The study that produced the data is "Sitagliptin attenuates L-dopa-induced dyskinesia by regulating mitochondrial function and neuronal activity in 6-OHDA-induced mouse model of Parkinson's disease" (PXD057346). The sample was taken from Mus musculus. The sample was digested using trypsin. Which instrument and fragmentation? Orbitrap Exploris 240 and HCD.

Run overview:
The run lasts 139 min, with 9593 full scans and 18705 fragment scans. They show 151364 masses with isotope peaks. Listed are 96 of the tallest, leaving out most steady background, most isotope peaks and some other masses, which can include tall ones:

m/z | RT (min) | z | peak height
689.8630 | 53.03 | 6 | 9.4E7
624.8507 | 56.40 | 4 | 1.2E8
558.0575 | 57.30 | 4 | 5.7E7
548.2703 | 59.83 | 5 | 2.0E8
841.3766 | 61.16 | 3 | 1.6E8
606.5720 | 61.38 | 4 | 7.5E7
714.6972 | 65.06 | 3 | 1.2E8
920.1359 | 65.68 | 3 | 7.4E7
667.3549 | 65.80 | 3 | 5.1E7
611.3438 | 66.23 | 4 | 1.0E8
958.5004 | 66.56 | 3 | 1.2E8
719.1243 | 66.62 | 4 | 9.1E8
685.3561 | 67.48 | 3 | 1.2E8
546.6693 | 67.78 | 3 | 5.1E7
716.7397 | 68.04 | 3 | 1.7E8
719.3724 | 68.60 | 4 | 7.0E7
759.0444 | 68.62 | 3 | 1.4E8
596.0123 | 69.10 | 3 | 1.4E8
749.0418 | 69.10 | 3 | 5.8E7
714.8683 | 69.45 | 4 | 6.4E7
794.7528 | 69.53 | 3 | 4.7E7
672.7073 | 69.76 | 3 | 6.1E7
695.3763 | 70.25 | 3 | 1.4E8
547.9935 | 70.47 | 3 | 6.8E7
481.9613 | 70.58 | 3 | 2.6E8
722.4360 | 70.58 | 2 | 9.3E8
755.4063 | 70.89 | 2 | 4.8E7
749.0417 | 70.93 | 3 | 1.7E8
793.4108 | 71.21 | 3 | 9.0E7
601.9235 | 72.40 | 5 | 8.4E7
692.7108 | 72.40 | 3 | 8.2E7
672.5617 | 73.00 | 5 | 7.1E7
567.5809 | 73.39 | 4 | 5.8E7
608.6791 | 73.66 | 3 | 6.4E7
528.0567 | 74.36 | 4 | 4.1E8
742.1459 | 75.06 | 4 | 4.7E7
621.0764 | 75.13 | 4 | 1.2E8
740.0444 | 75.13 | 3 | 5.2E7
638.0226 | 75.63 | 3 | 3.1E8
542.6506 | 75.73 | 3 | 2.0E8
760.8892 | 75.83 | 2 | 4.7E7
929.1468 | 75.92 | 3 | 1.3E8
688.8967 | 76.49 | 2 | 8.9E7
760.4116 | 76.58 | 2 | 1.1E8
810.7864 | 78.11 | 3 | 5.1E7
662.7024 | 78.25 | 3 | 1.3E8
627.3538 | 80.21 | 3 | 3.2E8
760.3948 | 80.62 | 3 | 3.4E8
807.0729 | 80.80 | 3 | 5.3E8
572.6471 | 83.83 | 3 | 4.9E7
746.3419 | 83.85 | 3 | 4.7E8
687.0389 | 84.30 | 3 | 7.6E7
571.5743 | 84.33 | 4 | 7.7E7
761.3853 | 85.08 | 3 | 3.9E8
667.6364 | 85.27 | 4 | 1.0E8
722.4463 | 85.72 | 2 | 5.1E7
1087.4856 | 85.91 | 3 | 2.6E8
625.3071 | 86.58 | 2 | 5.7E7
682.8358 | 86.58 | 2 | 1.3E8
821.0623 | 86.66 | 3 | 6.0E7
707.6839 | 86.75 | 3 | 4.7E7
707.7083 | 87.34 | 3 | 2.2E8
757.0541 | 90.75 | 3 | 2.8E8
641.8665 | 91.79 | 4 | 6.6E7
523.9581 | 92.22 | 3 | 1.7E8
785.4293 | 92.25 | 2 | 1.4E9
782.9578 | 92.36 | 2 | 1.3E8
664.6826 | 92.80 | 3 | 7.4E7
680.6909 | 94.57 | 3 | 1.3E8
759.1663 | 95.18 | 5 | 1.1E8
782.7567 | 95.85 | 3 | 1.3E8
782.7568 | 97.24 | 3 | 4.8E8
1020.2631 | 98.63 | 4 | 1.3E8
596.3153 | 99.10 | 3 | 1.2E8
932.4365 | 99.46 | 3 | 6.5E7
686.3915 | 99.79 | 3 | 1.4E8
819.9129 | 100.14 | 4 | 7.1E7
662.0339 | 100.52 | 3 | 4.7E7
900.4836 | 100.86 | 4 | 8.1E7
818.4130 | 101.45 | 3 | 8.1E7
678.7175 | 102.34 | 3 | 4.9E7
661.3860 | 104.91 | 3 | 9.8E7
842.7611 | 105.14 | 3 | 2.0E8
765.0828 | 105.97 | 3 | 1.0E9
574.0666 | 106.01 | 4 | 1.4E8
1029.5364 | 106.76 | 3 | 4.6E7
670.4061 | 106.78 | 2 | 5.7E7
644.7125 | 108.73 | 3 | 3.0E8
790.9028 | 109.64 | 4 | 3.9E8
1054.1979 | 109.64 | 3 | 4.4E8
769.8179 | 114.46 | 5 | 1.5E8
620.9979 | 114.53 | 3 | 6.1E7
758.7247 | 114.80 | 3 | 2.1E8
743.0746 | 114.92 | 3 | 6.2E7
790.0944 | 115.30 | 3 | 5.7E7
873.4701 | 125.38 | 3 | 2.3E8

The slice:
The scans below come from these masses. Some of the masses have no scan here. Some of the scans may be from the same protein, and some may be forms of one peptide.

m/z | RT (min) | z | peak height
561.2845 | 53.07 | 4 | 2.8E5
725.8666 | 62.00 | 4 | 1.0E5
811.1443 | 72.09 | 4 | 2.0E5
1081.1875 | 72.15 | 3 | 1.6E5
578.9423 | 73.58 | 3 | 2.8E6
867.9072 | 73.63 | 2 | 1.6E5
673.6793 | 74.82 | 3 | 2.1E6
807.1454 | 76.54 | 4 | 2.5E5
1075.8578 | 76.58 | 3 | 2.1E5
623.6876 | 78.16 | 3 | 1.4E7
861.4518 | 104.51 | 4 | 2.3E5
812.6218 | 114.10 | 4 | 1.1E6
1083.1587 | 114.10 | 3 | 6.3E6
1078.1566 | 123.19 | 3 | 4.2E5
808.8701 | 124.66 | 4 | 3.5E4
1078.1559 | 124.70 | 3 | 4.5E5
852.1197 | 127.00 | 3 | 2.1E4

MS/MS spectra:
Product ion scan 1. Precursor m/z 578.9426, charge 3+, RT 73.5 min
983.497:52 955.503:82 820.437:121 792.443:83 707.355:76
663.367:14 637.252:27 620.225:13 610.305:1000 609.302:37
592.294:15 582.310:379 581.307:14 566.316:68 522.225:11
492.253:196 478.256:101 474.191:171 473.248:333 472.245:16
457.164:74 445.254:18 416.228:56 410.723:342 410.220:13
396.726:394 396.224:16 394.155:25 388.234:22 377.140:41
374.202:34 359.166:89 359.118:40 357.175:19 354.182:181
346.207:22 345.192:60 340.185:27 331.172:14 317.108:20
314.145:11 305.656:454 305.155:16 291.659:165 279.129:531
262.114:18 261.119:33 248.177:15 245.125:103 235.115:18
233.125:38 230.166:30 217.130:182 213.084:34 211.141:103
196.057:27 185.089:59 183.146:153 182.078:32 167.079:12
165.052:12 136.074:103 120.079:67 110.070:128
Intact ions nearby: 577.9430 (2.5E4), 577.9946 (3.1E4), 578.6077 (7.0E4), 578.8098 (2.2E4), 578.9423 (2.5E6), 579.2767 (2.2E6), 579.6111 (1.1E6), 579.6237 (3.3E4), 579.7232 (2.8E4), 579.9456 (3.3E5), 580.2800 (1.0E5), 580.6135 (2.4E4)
Suggested sequence: [+229.1629]-DAGHPLYPFNDPY
Probability correct: 0.99
Identified fragments: 110.070 (imm H); 120.079 (imm F); 136.074 (imm Y); 182.078 (y1); 183.146 (internal-PL-28); 185.089 (internal-DP-28); 211.141 (internal-PL); 213.084 (internal-DP); 217.130 (internal-PF-28); 230.166 (whole tag); 235.115 (internal-HP); 245.125 (internal-PF); 261.119 (y2-18); 262.114 (internal-FN); 279.129 (y2); 305.656 (b4^2); 345.192 (b1); 354.182 (b5^2); 359.166 (internal-PFN); 374.202 (internal-PLY); 377.140 (internal-FND); 388.234 (a2); 394.155 (y3); 410.723 (b6^2); 416.228 (b2); 445.254 (a3); 473.248 (b3); 474.191 (internal-PFND); 492.253 (b7^2); 522.225 (internal-YPFN); 582.310 (a4); 592.294 (b4-18); 610.305 (b4); 637.252 (y5-18); 707.355 (b5); 792.443 (a6); 820.437 (b6); 955.503 (a7); 983.497 (b7)

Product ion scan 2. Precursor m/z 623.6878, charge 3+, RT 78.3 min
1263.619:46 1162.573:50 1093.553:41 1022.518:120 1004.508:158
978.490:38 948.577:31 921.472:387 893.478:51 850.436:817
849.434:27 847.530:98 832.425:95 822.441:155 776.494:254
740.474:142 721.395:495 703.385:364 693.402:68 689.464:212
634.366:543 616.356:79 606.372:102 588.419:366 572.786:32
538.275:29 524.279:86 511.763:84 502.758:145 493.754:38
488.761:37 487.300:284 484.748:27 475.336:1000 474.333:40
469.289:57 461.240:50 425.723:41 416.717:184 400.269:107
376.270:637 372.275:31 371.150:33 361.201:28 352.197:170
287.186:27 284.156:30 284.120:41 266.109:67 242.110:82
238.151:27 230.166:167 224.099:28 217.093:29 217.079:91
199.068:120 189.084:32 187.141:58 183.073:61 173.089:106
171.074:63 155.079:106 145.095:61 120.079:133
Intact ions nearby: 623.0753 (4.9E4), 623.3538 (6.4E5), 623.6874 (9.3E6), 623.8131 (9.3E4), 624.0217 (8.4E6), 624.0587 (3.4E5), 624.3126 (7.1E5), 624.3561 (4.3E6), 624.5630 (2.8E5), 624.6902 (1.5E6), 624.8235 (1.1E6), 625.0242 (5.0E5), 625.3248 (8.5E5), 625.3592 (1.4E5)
Suggested sequence: [+229.1629]-GLSFSEATASTLVK[+229.1629]
Probability correct: 0.99
Identified fragments: 120.079 (imm F); 145.095 (internal-AT-28); 155.079 (internal-AT-18); 171.074 (internal-ST-18); 173.089 (internal-AT); 189.084 (internal-ST); 199.068 (internal-SE-18); 217.079 (internal-SE); 230.166 (whole tag); 287.186 (b1); 372.275 (a2); 376.270 (y1); 400.269 (b2); 469.289 (b3-18); 475.336 (y2); 487.300 (b3); 588.419 (y3); 606.372 (a4); 616.356 (b4-18); 634.366 (b4); 689.464 (y4); 693.402 (a5); 703.385 (b5-18); 721.395 (b5); 776.494 (y5); 822.441 (a6); 832.425 (b6-18); 847.530 (y6); 850.436 (b6); 893.478 (a7); 921.472 (b7); 948.577 (y7); 1004.508 (b8-18); 1022.518 (b8); 1093.553 (b9); 1162.573 (b10-18); 1263.619 (b11-18)

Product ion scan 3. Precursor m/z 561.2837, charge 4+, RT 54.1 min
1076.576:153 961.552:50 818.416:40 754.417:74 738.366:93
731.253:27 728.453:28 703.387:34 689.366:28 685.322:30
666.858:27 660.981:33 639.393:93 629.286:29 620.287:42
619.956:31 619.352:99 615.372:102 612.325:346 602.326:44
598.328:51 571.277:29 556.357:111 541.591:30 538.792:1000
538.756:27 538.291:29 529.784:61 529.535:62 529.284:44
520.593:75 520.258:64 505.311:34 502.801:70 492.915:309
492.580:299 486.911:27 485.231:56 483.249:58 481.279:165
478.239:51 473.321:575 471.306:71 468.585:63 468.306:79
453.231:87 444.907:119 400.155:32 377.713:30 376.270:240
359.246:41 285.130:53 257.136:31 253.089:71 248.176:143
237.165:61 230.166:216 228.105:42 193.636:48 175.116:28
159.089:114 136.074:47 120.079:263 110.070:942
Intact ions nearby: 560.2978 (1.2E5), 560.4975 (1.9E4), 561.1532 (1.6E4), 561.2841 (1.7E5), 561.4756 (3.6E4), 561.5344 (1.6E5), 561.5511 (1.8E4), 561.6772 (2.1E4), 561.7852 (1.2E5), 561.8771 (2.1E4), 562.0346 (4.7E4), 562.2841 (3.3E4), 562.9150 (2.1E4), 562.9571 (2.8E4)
Suggested sequence: [+229.1629]-RVFITDDFHDM[+15.9949]M[+15.9949]PK[+229.1629]
Probability correct: 0.99
Identified fragments: 110.070 (imm H); 120.079 (imm F); 193.636 (b1^2); 230.166 (whole tag); 237.165 (y2^2); 253.089 (internal-HD); 257.136 (internal-FH-28); 285.130 (internal-FH); 359.246 (y1-17); 376.270 (y1); 400.155 (internal-DFH); 468.306 (b2-17); 473.321 (y2); 481.279 (b6^2); 492.580 (b10^3); 492.915 (b10^3+i); 529.784 (b7-18^2); 538.792 (b7^2); 541.591 (b11^3); 556.357 (y3-64); 612.325 (b8^2); 615.372 (b3-17); 703.387 (y4-64); 728.453 (b4-17); 738.366 (b10^2); 818.416 (y5-64); 961.552 (b6); 1076.576 (b7)

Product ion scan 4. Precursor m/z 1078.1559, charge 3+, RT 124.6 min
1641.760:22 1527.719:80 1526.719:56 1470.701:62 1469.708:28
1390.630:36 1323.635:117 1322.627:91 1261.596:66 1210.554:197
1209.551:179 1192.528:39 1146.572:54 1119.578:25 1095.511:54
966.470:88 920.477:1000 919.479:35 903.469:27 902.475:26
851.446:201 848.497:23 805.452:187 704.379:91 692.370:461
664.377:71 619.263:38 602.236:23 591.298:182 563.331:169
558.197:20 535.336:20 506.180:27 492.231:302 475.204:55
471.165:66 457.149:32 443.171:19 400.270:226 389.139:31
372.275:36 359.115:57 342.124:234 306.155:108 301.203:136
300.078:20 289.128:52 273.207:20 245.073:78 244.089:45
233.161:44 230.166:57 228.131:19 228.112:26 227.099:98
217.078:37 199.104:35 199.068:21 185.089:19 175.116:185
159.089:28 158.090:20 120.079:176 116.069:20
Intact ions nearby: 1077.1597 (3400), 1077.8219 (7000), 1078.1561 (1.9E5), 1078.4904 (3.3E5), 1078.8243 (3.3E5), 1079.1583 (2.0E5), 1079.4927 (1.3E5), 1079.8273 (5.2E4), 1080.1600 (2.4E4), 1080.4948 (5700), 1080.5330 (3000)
Suggested sequence: [+229.1629]-AVYELDPEDESNN[+0.9840]GFINEDFIVWMR
Probability correct: 0.95
Identified fragments: 120.079 (imm F); 158.090 (y1-17); 159.089 (imm W); 175.116 (y1); 199.068 (internal-ES-18); 199.104 (internal-PE-28); 217.078 (internal-ES); 227.099 (internal-PE); 228.131 (internal-IN); 230.166 (whole tag); 244.089 (internal-NE); 245.073 (internal-ED); 273.207 (a1); 289.128 (y2-17); 301.203 (b1); 306.155 (y2); 342.124 (internal-DPE); 359.115 (internal-NED); 372.275 (a2); 400.270 (b2); 457.149 (internal-DPED); 471.165 (internal-PEDE); 475.204 (y3-17); 492.231 (y3); 506.180 (internal-NEDF); 535.336 (a3); 558.197 (internal-PEDES); 563.331 (b3); 591.298 (y4); 664.377 (a4); 692.370 (b4); 704.379 (y5); 805.452 (b5); 851.446 (y6); 902.475 (b6-18); 920.477 (b6); 966.470 (y7); 1095.511 (y8); 1146.572 (b8); 1192.528 (y9-17); 1209.551 (y9); 1210.554 (y9+i); 1261.596 (b9); 1322.627 (y10); 1323.635 (y10+i); 1390.630 (b10); 1469.708 (y11); 1526.719 (y12); 1527.719 (y12+i); 1641.760 (y13)

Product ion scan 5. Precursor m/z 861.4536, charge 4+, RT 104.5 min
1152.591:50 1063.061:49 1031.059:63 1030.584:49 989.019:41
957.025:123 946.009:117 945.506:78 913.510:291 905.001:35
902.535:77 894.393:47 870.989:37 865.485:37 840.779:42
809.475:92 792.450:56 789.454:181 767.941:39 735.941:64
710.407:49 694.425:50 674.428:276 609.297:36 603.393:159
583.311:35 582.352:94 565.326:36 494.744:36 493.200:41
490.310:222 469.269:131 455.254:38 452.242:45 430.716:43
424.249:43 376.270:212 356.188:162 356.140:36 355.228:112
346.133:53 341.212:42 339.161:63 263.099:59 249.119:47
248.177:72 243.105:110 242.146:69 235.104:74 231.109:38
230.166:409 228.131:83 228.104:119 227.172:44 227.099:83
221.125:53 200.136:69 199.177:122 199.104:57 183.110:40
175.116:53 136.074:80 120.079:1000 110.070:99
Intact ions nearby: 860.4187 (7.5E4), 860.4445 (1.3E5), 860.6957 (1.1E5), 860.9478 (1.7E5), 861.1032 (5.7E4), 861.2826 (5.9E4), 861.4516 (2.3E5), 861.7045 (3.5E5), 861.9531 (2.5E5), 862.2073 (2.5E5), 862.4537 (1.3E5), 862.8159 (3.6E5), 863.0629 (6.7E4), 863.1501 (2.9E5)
Suggested sequence: ILQNIQVFDFTFSPEEM[+15.9949]K[+229.1629]QLDALNK[+229.1629]
Probability correct: 0.99
Identified fragments: 120.079 (imm F); 199.104 (internal-PE-28); 199.177 (a2); 200.136 (internal-NI-28); 221.125 (internal-FT-28); 227.099 (internal-PE); 227.172 (b2); 228.131 (internal-NI); 230.166 (whole tag); 231.109 (internal-FT-18); 235.104 (internal-FS); 242.146 (internal-LQ); 243.105 (internal-QN); 249.119 (internal-FT); 263.099 (internal-FD); 341.212 (internal-IQV); 355.228 (b3); 356.140 (internal-PEE); 356.188 (internal-LQN); 376.270 (y1); 452.242 (b4-17); 455.254 (internal-NIQV); 469.269 (b4); 490.310 (y2); 565.326 (b5-17); 582.352 (b5); 603.393 (y3); 674.428 (y4); 694.425 (y8^2); 710.407 (b6); 735.941 (y9-64^2); 767.941 (y9^2); 789.454 (y5); 792.450 (b7-17); 809.475 (b7); 902.535 (y6); 913.510 (y12-64^2); 945.506 (y12^2); 946.009 (y12^2+i); 957.025 (y13-64^2); 989.019 (y13^2); 1030.584 (y7)

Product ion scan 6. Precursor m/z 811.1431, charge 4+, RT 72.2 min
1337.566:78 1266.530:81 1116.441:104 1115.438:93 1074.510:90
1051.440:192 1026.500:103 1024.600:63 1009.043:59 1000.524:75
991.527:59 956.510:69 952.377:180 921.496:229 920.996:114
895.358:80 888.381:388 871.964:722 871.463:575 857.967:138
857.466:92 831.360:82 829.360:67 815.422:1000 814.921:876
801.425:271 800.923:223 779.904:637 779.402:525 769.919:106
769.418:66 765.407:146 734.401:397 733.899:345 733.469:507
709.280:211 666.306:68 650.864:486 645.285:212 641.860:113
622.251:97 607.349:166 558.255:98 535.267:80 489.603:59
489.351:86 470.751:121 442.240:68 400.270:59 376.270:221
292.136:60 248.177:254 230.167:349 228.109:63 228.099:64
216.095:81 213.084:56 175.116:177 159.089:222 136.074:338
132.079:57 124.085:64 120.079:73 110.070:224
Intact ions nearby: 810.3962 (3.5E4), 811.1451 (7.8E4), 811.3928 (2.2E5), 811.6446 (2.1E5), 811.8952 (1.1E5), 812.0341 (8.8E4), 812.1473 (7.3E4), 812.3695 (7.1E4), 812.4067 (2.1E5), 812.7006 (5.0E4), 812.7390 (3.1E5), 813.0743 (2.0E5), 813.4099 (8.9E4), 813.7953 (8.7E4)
Suggested sequence: [+229.1629]-AVVSQRLTESPC[+57.0215]ALVASQYGWSGNM[+15.9949]ER
Probability correct: 0.99
Identified fragments: 136.074 (imm Y); 159.089 (imm W); 175.116 (y1); 230.167 (whole tag); 400.270 (b2); 558.255 (y5-64); 607.349 (b9^2); 622.251 (y5); 641.860 (b10-18^2); 645.285 (y6-64); 650.864 (b10^2); 709.280 (y6); 779.402 (b12^2); 779.904 (b12^2+i); 814.921 (b13^2); 815.422 (b13^2+i); 831.360 (y7-64); 871.463 (b14^2); 871.964 (b14^2+i); 888.381 (y8-64); 895.358 (y7); 920.996 (b15^2); 921.496 (b15^2+i); 952.377 (y8); 956.510 (b16^2); 1051.440 (y9-64); 1115.438 (y9); 1116.441 (y9+i); 1266.530 (y11-64); 1337.566 (y12-64)

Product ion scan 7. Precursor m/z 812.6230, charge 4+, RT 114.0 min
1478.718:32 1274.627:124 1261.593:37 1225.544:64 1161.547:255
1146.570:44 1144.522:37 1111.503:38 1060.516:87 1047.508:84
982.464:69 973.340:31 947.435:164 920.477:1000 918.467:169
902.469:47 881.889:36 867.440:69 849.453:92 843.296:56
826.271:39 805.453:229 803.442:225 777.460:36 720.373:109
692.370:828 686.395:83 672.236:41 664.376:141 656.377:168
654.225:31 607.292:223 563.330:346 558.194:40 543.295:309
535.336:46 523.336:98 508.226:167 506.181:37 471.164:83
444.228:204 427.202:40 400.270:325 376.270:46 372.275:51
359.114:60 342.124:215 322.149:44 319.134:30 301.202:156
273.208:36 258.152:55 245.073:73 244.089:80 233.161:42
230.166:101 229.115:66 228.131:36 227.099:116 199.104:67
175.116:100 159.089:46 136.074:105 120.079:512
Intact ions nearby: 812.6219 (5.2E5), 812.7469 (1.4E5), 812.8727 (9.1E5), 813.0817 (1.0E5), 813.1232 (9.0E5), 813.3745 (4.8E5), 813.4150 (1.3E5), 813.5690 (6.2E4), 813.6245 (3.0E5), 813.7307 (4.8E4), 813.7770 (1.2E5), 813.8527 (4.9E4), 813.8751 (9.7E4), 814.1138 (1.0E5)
Compared with scan 4, the neutral mass is about 15.02 Da heavier. Recurring here: that scan's b2, b3, b4, b5, b6, b8, b9 and y1.
Suggested sequence: [+229.1629]-AVYELDPEDESNNGFINEDFIVWM[+15.9949]R
Probability correct: 0.99
Identified fragments: 120.079 (imm F); 136.074 (imm Y); 159.089 (imm W); 175.116 (y1); 199.104 (internal-PE-28); 227.099 (internal-PE); 228.131 (internal-IN); 229.115 (internal-LD); 230.166 (whole tag); 244.089 (internal-NE); 245.073 (internal-ED); 258.152 (y2-64); 273.208 (a1); 301.202 (b1); 319.134 (internal-NGF); 322.149 (y2); 342.124 (internal-DPE); 359.114 (internal-NED); 372.275 (a2); 400.270 (b2); 444.228 (y3-64); 471.164 (internal-PEDE); 506.181 (internal-NEDF); 508.226 (y3); 535.336 (a3); 543.295 (y4-64); 558.194 (internal-PEDES); 563.330 (b3); 607.292 (y4); 656.377 (y5-64); 664.376 (a4); 672.236 (internal-PEDESN); 692.370 (b4); 720.373 (y5); 777.460 (a5); 803.442 (y6-64); 805.453 (b5); 867.440 (y6); 902.469 (b6-18); 918.467 (y7-64); 920.477 (b6); 982.464 (y7); 1047.508 (y8-64); 1111.503 (y8); 1146.570 (b8); 1161.547 (y9-64); 1225.544 (y9); 1261.593 (b9); 1274.627 (y10-64); 1478.718 (y12-64)

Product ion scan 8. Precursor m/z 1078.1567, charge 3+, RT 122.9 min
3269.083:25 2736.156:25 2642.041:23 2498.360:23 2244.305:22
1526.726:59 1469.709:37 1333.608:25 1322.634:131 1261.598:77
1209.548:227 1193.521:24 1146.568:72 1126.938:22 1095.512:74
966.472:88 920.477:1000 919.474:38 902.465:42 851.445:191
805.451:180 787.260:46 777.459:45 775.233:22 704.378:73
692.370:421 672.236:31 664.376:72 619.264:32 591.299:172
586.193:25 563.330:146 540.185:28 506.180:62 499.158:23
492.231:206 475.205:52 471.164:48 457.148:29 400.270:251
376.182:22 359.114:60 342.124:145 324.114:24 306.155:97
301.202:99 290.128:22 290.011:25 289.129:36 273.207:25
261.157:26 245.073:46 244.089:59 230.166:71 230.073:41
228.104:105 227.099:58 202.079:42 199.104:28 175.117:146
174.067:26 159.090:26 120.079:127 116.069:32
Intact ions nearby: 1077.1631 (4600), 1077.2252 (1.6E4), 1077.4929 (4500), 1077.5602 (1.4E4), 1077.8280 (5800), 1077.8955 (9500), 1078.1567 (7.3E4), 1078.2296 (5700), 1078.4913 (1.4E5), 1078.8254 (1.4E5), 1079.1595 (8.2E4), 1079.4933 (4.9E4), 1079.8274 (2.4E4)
The same precursor as scan 4, but 2 min earlier. Shared peaks include that scan's y5, y6, y7, y8, y9, y10, y11 and y12.
Suggested sequence: [+229.1629]-AVYELDPEDESNN[+0.9840]GFINEDFIVWMR
Probability correct: 0.75
Close rivals: [+229.1629]-AVYELDPEDESN[+0.9840]NGFINEDFIVWMR [0.10]
Identified fragments for the first candidate: 120.079 (imm F); 159.090 (imm W); 175.117 (y1); 199.104 (internal-PE-28); 202.079 (internal-SN); 227.099 (internal-PE); 230.073 (internal-NN[+0.9840]); 230.166 (whole tag); 244.089 (internal-NE); 245.073 (internal-ED); 261.157 (internal-FI); 273.207 (a1); 289.129 (y2-17); 301.202 (b1); 306.155 (y2); 324.114 (internal-DPE-18); 342.124 (internal-DPE); 359.114 (internal-NED); 376.182 (internal-DFI); 400.270 (b2); 457.148 (internal-DPED); 471.164 (internal-PEDE); 475.205 (y3-17); 492.231 (y3); 506.180 (internal-NEDF); 563.330 (b3); 591.299 (y4); 664.376 (a4); 672.236 (internal-PEDESN); 692.370 (b4); 704.378 (y5); 777.459 (a5); 805.451 (b5); 851.445 (y6); 902.465 (b6-18); 920.477 (b6); 966.472 (y7); 1095.512 (y8); 1146.568 (b8); 1209.548 (y9); 1261.598 (b9); 1322.634 (y10); 1469.709 (y11); 1526.726 (y12)

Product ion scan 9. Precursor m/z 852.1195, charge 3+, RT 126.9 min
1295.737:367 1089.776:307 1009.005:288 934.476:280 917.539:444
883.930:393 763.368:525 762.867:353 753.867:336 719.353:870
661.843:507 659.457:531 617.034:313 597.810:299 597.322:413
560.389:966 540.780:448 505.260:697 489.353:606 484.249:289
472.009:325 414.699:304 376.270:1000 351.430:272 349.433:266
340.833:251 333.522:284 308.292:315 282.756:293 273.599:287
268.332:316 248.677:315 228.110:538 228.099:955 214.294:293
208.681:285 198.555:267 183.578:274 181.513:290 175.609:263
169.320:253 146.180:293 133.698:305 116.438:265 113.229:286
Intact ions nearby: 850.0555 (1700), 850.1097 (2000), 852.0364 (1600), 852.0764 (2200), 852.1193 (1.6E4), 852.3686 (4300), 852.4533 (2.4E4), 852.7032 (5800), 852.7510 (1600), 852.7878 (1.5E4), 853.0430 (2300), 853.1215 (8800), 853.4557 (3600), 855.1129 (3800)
Suggested sequence: [+229.1629]-FRDFVDALEDSLEEVALK[+229.1629]
Probability correct: 0.99
Identified fragments: 376.270 (y1); 489.353 (y2); 505.260 (b6^2); 540.780 (b7^2); 560.389 (y3); 597.322 (b8^2); 659.457 (y4); 661.843 (b9^2); 719.353 (b10^2); 753.867 (b11-18^2); 762.867 (b11^2); 763.368 (b11^2+i); 883.930 (b13^2); 917.539 (y6)

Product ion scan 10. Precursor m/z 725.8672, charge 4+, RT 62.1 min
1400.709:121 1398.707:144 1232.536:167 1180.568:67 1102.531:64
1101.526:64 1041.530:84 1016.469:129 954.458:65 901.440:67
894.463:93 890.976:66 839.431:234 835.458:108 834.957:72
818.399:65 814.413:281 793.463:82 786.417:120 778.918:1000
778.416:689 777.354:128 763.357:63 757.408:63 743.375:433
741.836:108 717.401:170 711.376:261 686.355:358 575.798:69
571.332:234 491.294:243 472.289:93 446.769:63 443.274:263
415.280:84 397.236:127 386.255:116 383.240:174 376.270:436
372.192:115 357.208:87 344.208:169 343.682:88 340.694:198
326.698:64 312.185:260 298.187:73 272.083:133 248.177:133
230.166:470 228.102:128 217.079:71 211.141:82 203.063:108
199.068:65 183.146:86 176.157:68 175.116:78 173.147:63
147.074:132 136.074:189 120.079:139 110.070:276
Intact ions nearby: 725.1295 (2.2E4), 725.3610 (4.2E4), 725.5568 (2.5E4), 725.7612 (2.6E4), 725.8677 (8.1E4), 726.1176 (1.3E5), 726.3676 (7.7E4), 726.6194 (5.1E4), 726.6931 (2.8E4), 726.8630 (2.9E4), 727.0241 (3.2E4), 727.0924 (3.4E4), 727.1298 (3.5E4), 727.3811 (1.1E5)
Suggested sequence: [+229.1629]-NVQDGASDSEIPK[+229.1629]FDGAGYDK[+229.1629]
Probability correct: 0.99
Identified fragments: 120.079 (imm F); 136.074 (imm Y); 183.146 (internal-IP-28); 199.068 (internal-SE-18); 203.063 (internal-SD); 211.141 (internal-IP); 217.079 (internal-SE); 230.166 (whole tag); 344.208 (b1); 376.270 (y1); 415.280 (a2); 443.274 (b2); 491.294 (y2); 571.332 (b3); 686.355 (b4); 711.376 (y4); 717.401 (internal-PK[+229.1629]FD); 743.375 (b5); 778.416 (y10^2); 778.918 (y10^2+i); 786.417 (a6); 814.413 (b6); 834.957 (y11^2); 835.458 (y11^2+i); 839.431 (y6); 901.440 (b7); 954.458 (y7); 1016.469 (b8); 1101.526 (y8); 1102.531 (y8+i); 1232.536 (b10)

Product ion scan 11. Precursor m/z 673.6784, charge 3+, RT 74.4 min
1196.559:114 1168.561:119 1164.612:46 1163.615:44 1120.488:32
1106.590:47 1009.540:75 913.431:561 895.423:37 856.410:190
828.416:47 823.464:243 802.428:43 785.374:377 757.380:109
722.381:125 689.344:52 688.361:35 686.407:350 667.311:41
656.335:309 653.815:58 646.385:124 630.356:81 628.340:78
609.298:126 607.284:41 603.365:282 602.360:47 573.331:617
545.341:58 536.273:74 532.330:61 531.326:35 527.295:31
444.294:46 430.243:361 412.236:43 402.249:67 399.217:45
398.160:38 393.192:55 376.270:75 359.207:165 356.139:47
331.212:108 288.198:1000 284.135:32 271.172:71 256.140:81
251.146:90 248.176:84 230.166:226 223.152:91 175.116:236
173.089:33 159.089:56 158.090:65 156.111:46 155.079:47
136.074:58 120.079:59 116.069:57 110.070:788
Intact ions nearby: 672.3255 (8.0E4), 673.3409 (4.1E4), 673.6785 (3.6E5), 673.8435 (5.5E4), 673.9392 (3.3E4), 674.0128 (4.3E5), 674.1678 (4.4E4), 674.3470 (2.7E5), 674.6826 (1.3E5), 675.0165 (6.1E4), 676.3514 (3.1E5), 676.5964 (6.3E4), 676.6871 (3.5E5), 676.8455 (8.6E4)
Suggested sequence: [+229.1629]-EAPEEAGPWHLGIDLR
Probability correct: 0.99
Identified fragments: 110.070 (imm H); 155.079 (internal-GP); 158.090 (y1-17); 159.089 (imm W); 175.116 (y1); 223.152 (internal-HL-28); 230.166 (whole tag); 251.146 (internal-HL); 256.140 (internal-PW-28); 271.172 (y2-17); 284.135 (internal-PW); 288.198 (y2); 331.212 (a1); 356.139 (internal-PEE); 359.207 (b1); 399.217 (internal-LGID); 402.249 (a2); 412.236 (y7^2); 430.243 (b2); 527.295 (b3); 573.331 (y5); 628.340 (a4); 656.335 (b4); 667.311 (b10^2); 686.407 (y6); 757.380 (a5); 785.374 (b5); 823.464 (y7); 828.416 (a6); 856.410 (b6); 895.423 (b7-18); 913.431 (b7); 1009.540 (y8); 1106.590 (y9); 1163.615 (y10); 1164.612 (y10+i); 1168.561 (a9); 1196.559 (b9)

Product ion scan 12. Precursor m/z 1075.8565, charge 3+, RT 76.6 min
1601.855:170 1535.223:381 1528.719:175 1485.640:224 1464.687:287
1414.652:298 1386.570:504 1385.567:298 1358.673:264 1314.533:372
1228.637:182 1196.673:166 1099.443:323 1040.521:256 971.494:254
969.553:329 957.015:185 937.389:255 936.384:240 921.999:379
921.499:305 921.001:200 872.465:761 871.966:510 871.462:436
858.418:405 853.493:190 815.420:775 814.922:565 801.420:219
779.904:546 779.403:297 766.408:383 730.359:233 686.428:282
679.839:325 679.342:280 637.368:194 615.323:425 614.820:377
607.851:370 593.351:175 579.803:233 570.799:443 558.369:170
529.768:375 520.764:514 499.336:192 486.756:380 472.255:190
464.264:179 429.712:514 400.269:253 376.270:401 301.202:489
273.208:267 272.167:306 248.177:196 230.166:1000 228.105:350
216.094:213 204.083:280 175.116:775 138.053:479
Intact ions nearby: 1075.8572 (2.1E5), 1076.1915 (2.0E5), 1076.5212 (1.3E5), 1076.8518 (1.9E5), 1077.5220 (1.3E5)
Relative to scan 6, the neutral mass is about 16.00 Da lighter. The peaks in common include scan 6's b2, b12^2, b13^2, b14^2, b15^2 and y1. Shifted by that mass: that scan's y8 to 936.384, y9 to 1099.443.
Suggested sequence: [+229.1629]-AVVSQRLTESPC[+57.0215]ALVASQYGWSGNMER
Probability correct: 0.90
Identified fragments: 175.116 (y1); 230.166 (whole tag); 273.208 (a1); 301.202 (b1); 400.269 (b2); 499.336 (b3); 779.403 (b12^2); 779.904 (b12^2+i); 814.922 (b13^2); 815.420 (b13^2+i); 853.493 (b6-17); 871.462 (b14^2); 871.966 (b14^2+i); 872.465 (b14^2+2i); 921.001 (b15^2); 921.499 (b15^2+i); 921.999 (b15^2+2i); 936.384 (y8); 937.389 (y8+i); 1099.443 (y9); 1196.673 (b9-17); 1314.533 (y11); 1385.567 (y12)

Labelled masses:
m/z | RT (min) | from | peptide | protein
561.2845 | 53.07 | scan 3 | [+229.1629]-RVFITDDFHDM[+15.9949]M[+15.9949]PK[+229.1629] | Hsp90b1
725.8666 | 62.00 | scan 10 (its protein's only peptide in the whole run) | [+229.1629]-NVQDGASDSEIPK[+229.1629]FDGAGYDK[+229.1629] | Katnal1 (rests on one peptide)
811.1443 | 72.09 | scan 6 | [+229.1629]-AVVSQRLTESPC[+57.0215]ALVASQYGWSGNM[+15.9949]ER | Hsp90b1
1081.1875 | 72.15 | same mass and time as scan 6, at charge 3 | [+229.1629]-AVVSQRLTESPC[+57.0215]ALVASQYGWSGNM[+15.9949]ER | Hsp90b1
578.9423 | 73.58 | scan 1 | [+229.1629]-DAGHPLYPFNDPY | Akr1a1
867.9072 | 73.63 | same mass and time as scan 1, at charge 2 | [+229.1629]-DAGHPLYPFNDPY | Akr1a1
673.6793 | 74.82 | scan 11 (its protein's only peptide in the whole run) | [+229.1629]-EAPEEAGPWHLGIDLR | Tspyl1 (rests on one peptide)
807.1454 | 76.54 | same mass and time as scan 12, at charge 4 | [+229.1629]-AVVSQRLTESPC[+57.0215]ALVASQYGWSGNMER | Hsp90b1
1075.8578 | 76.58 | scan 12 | [+229.1629]-AVVSQRLTESPC[+57.0215]ALVASQYGWSGNMER | Hsp90b1
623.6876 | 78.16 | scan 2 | [+229.1629]-GLSFSEATASTLVK[+229.1629] | Add3
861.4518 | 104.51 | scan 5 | ILQNIQVFDFTFSPEEM[+15.9949]K[+229.1629]QLDALNK[+229.1629] | Akr1a1
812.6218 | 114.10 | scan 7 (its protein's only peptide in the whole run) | [+229.1629]-AVYELDPEDESNNGFINEDFIVWM[+15.9949]R | Tmem30a (rests on one peptide)
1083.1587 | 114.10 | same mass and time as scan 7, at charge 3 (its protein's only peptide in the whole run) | [+229.1629]-AVYELDPEDESNNGFINEDFIVWM[+15.9949]R | Tmem30a (rests on one peptide)
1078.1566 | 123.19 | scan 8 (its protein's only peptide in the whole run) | [+229.1629]-AVYELDPEDESNN[+0.9840]GFINEDFIVWMR (uncertain) | Tmem30a (rests on one peptide)
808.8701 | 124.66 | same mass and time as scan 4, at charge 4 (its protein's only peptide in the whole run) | [+229.1629]-AVYELDPEDESNN[+0.9840]GFINEDFIVWMR | Tmem30a (rests on one peptide)
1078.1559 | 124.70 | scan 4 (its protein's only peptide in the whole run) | [+229.1629]-AVYELDPEDESNN[+0.9840]GFINEDFIVWMR | Tmem30a (rests on one peptide)
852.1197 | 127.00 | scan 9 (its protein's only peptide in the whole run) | [+229.1629]-FRDFVDALEDSLEEVALK[+229.1629] | Pbxip1 (rests on one peptide)

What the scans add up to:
- Scans 1 and 5: 2 peptides of Aldo-keto reductase family 1 member A1 (Akr1a1, Q9JII6). These scans cover residues 270-294 and 313-325 of its 325 residues.
- Scans 3, 6 and 12: 2 peptides of Endoplasmin (Hsp90b1, P08113). These scans cover residues 415-428 and 634-660 of its 802 residues.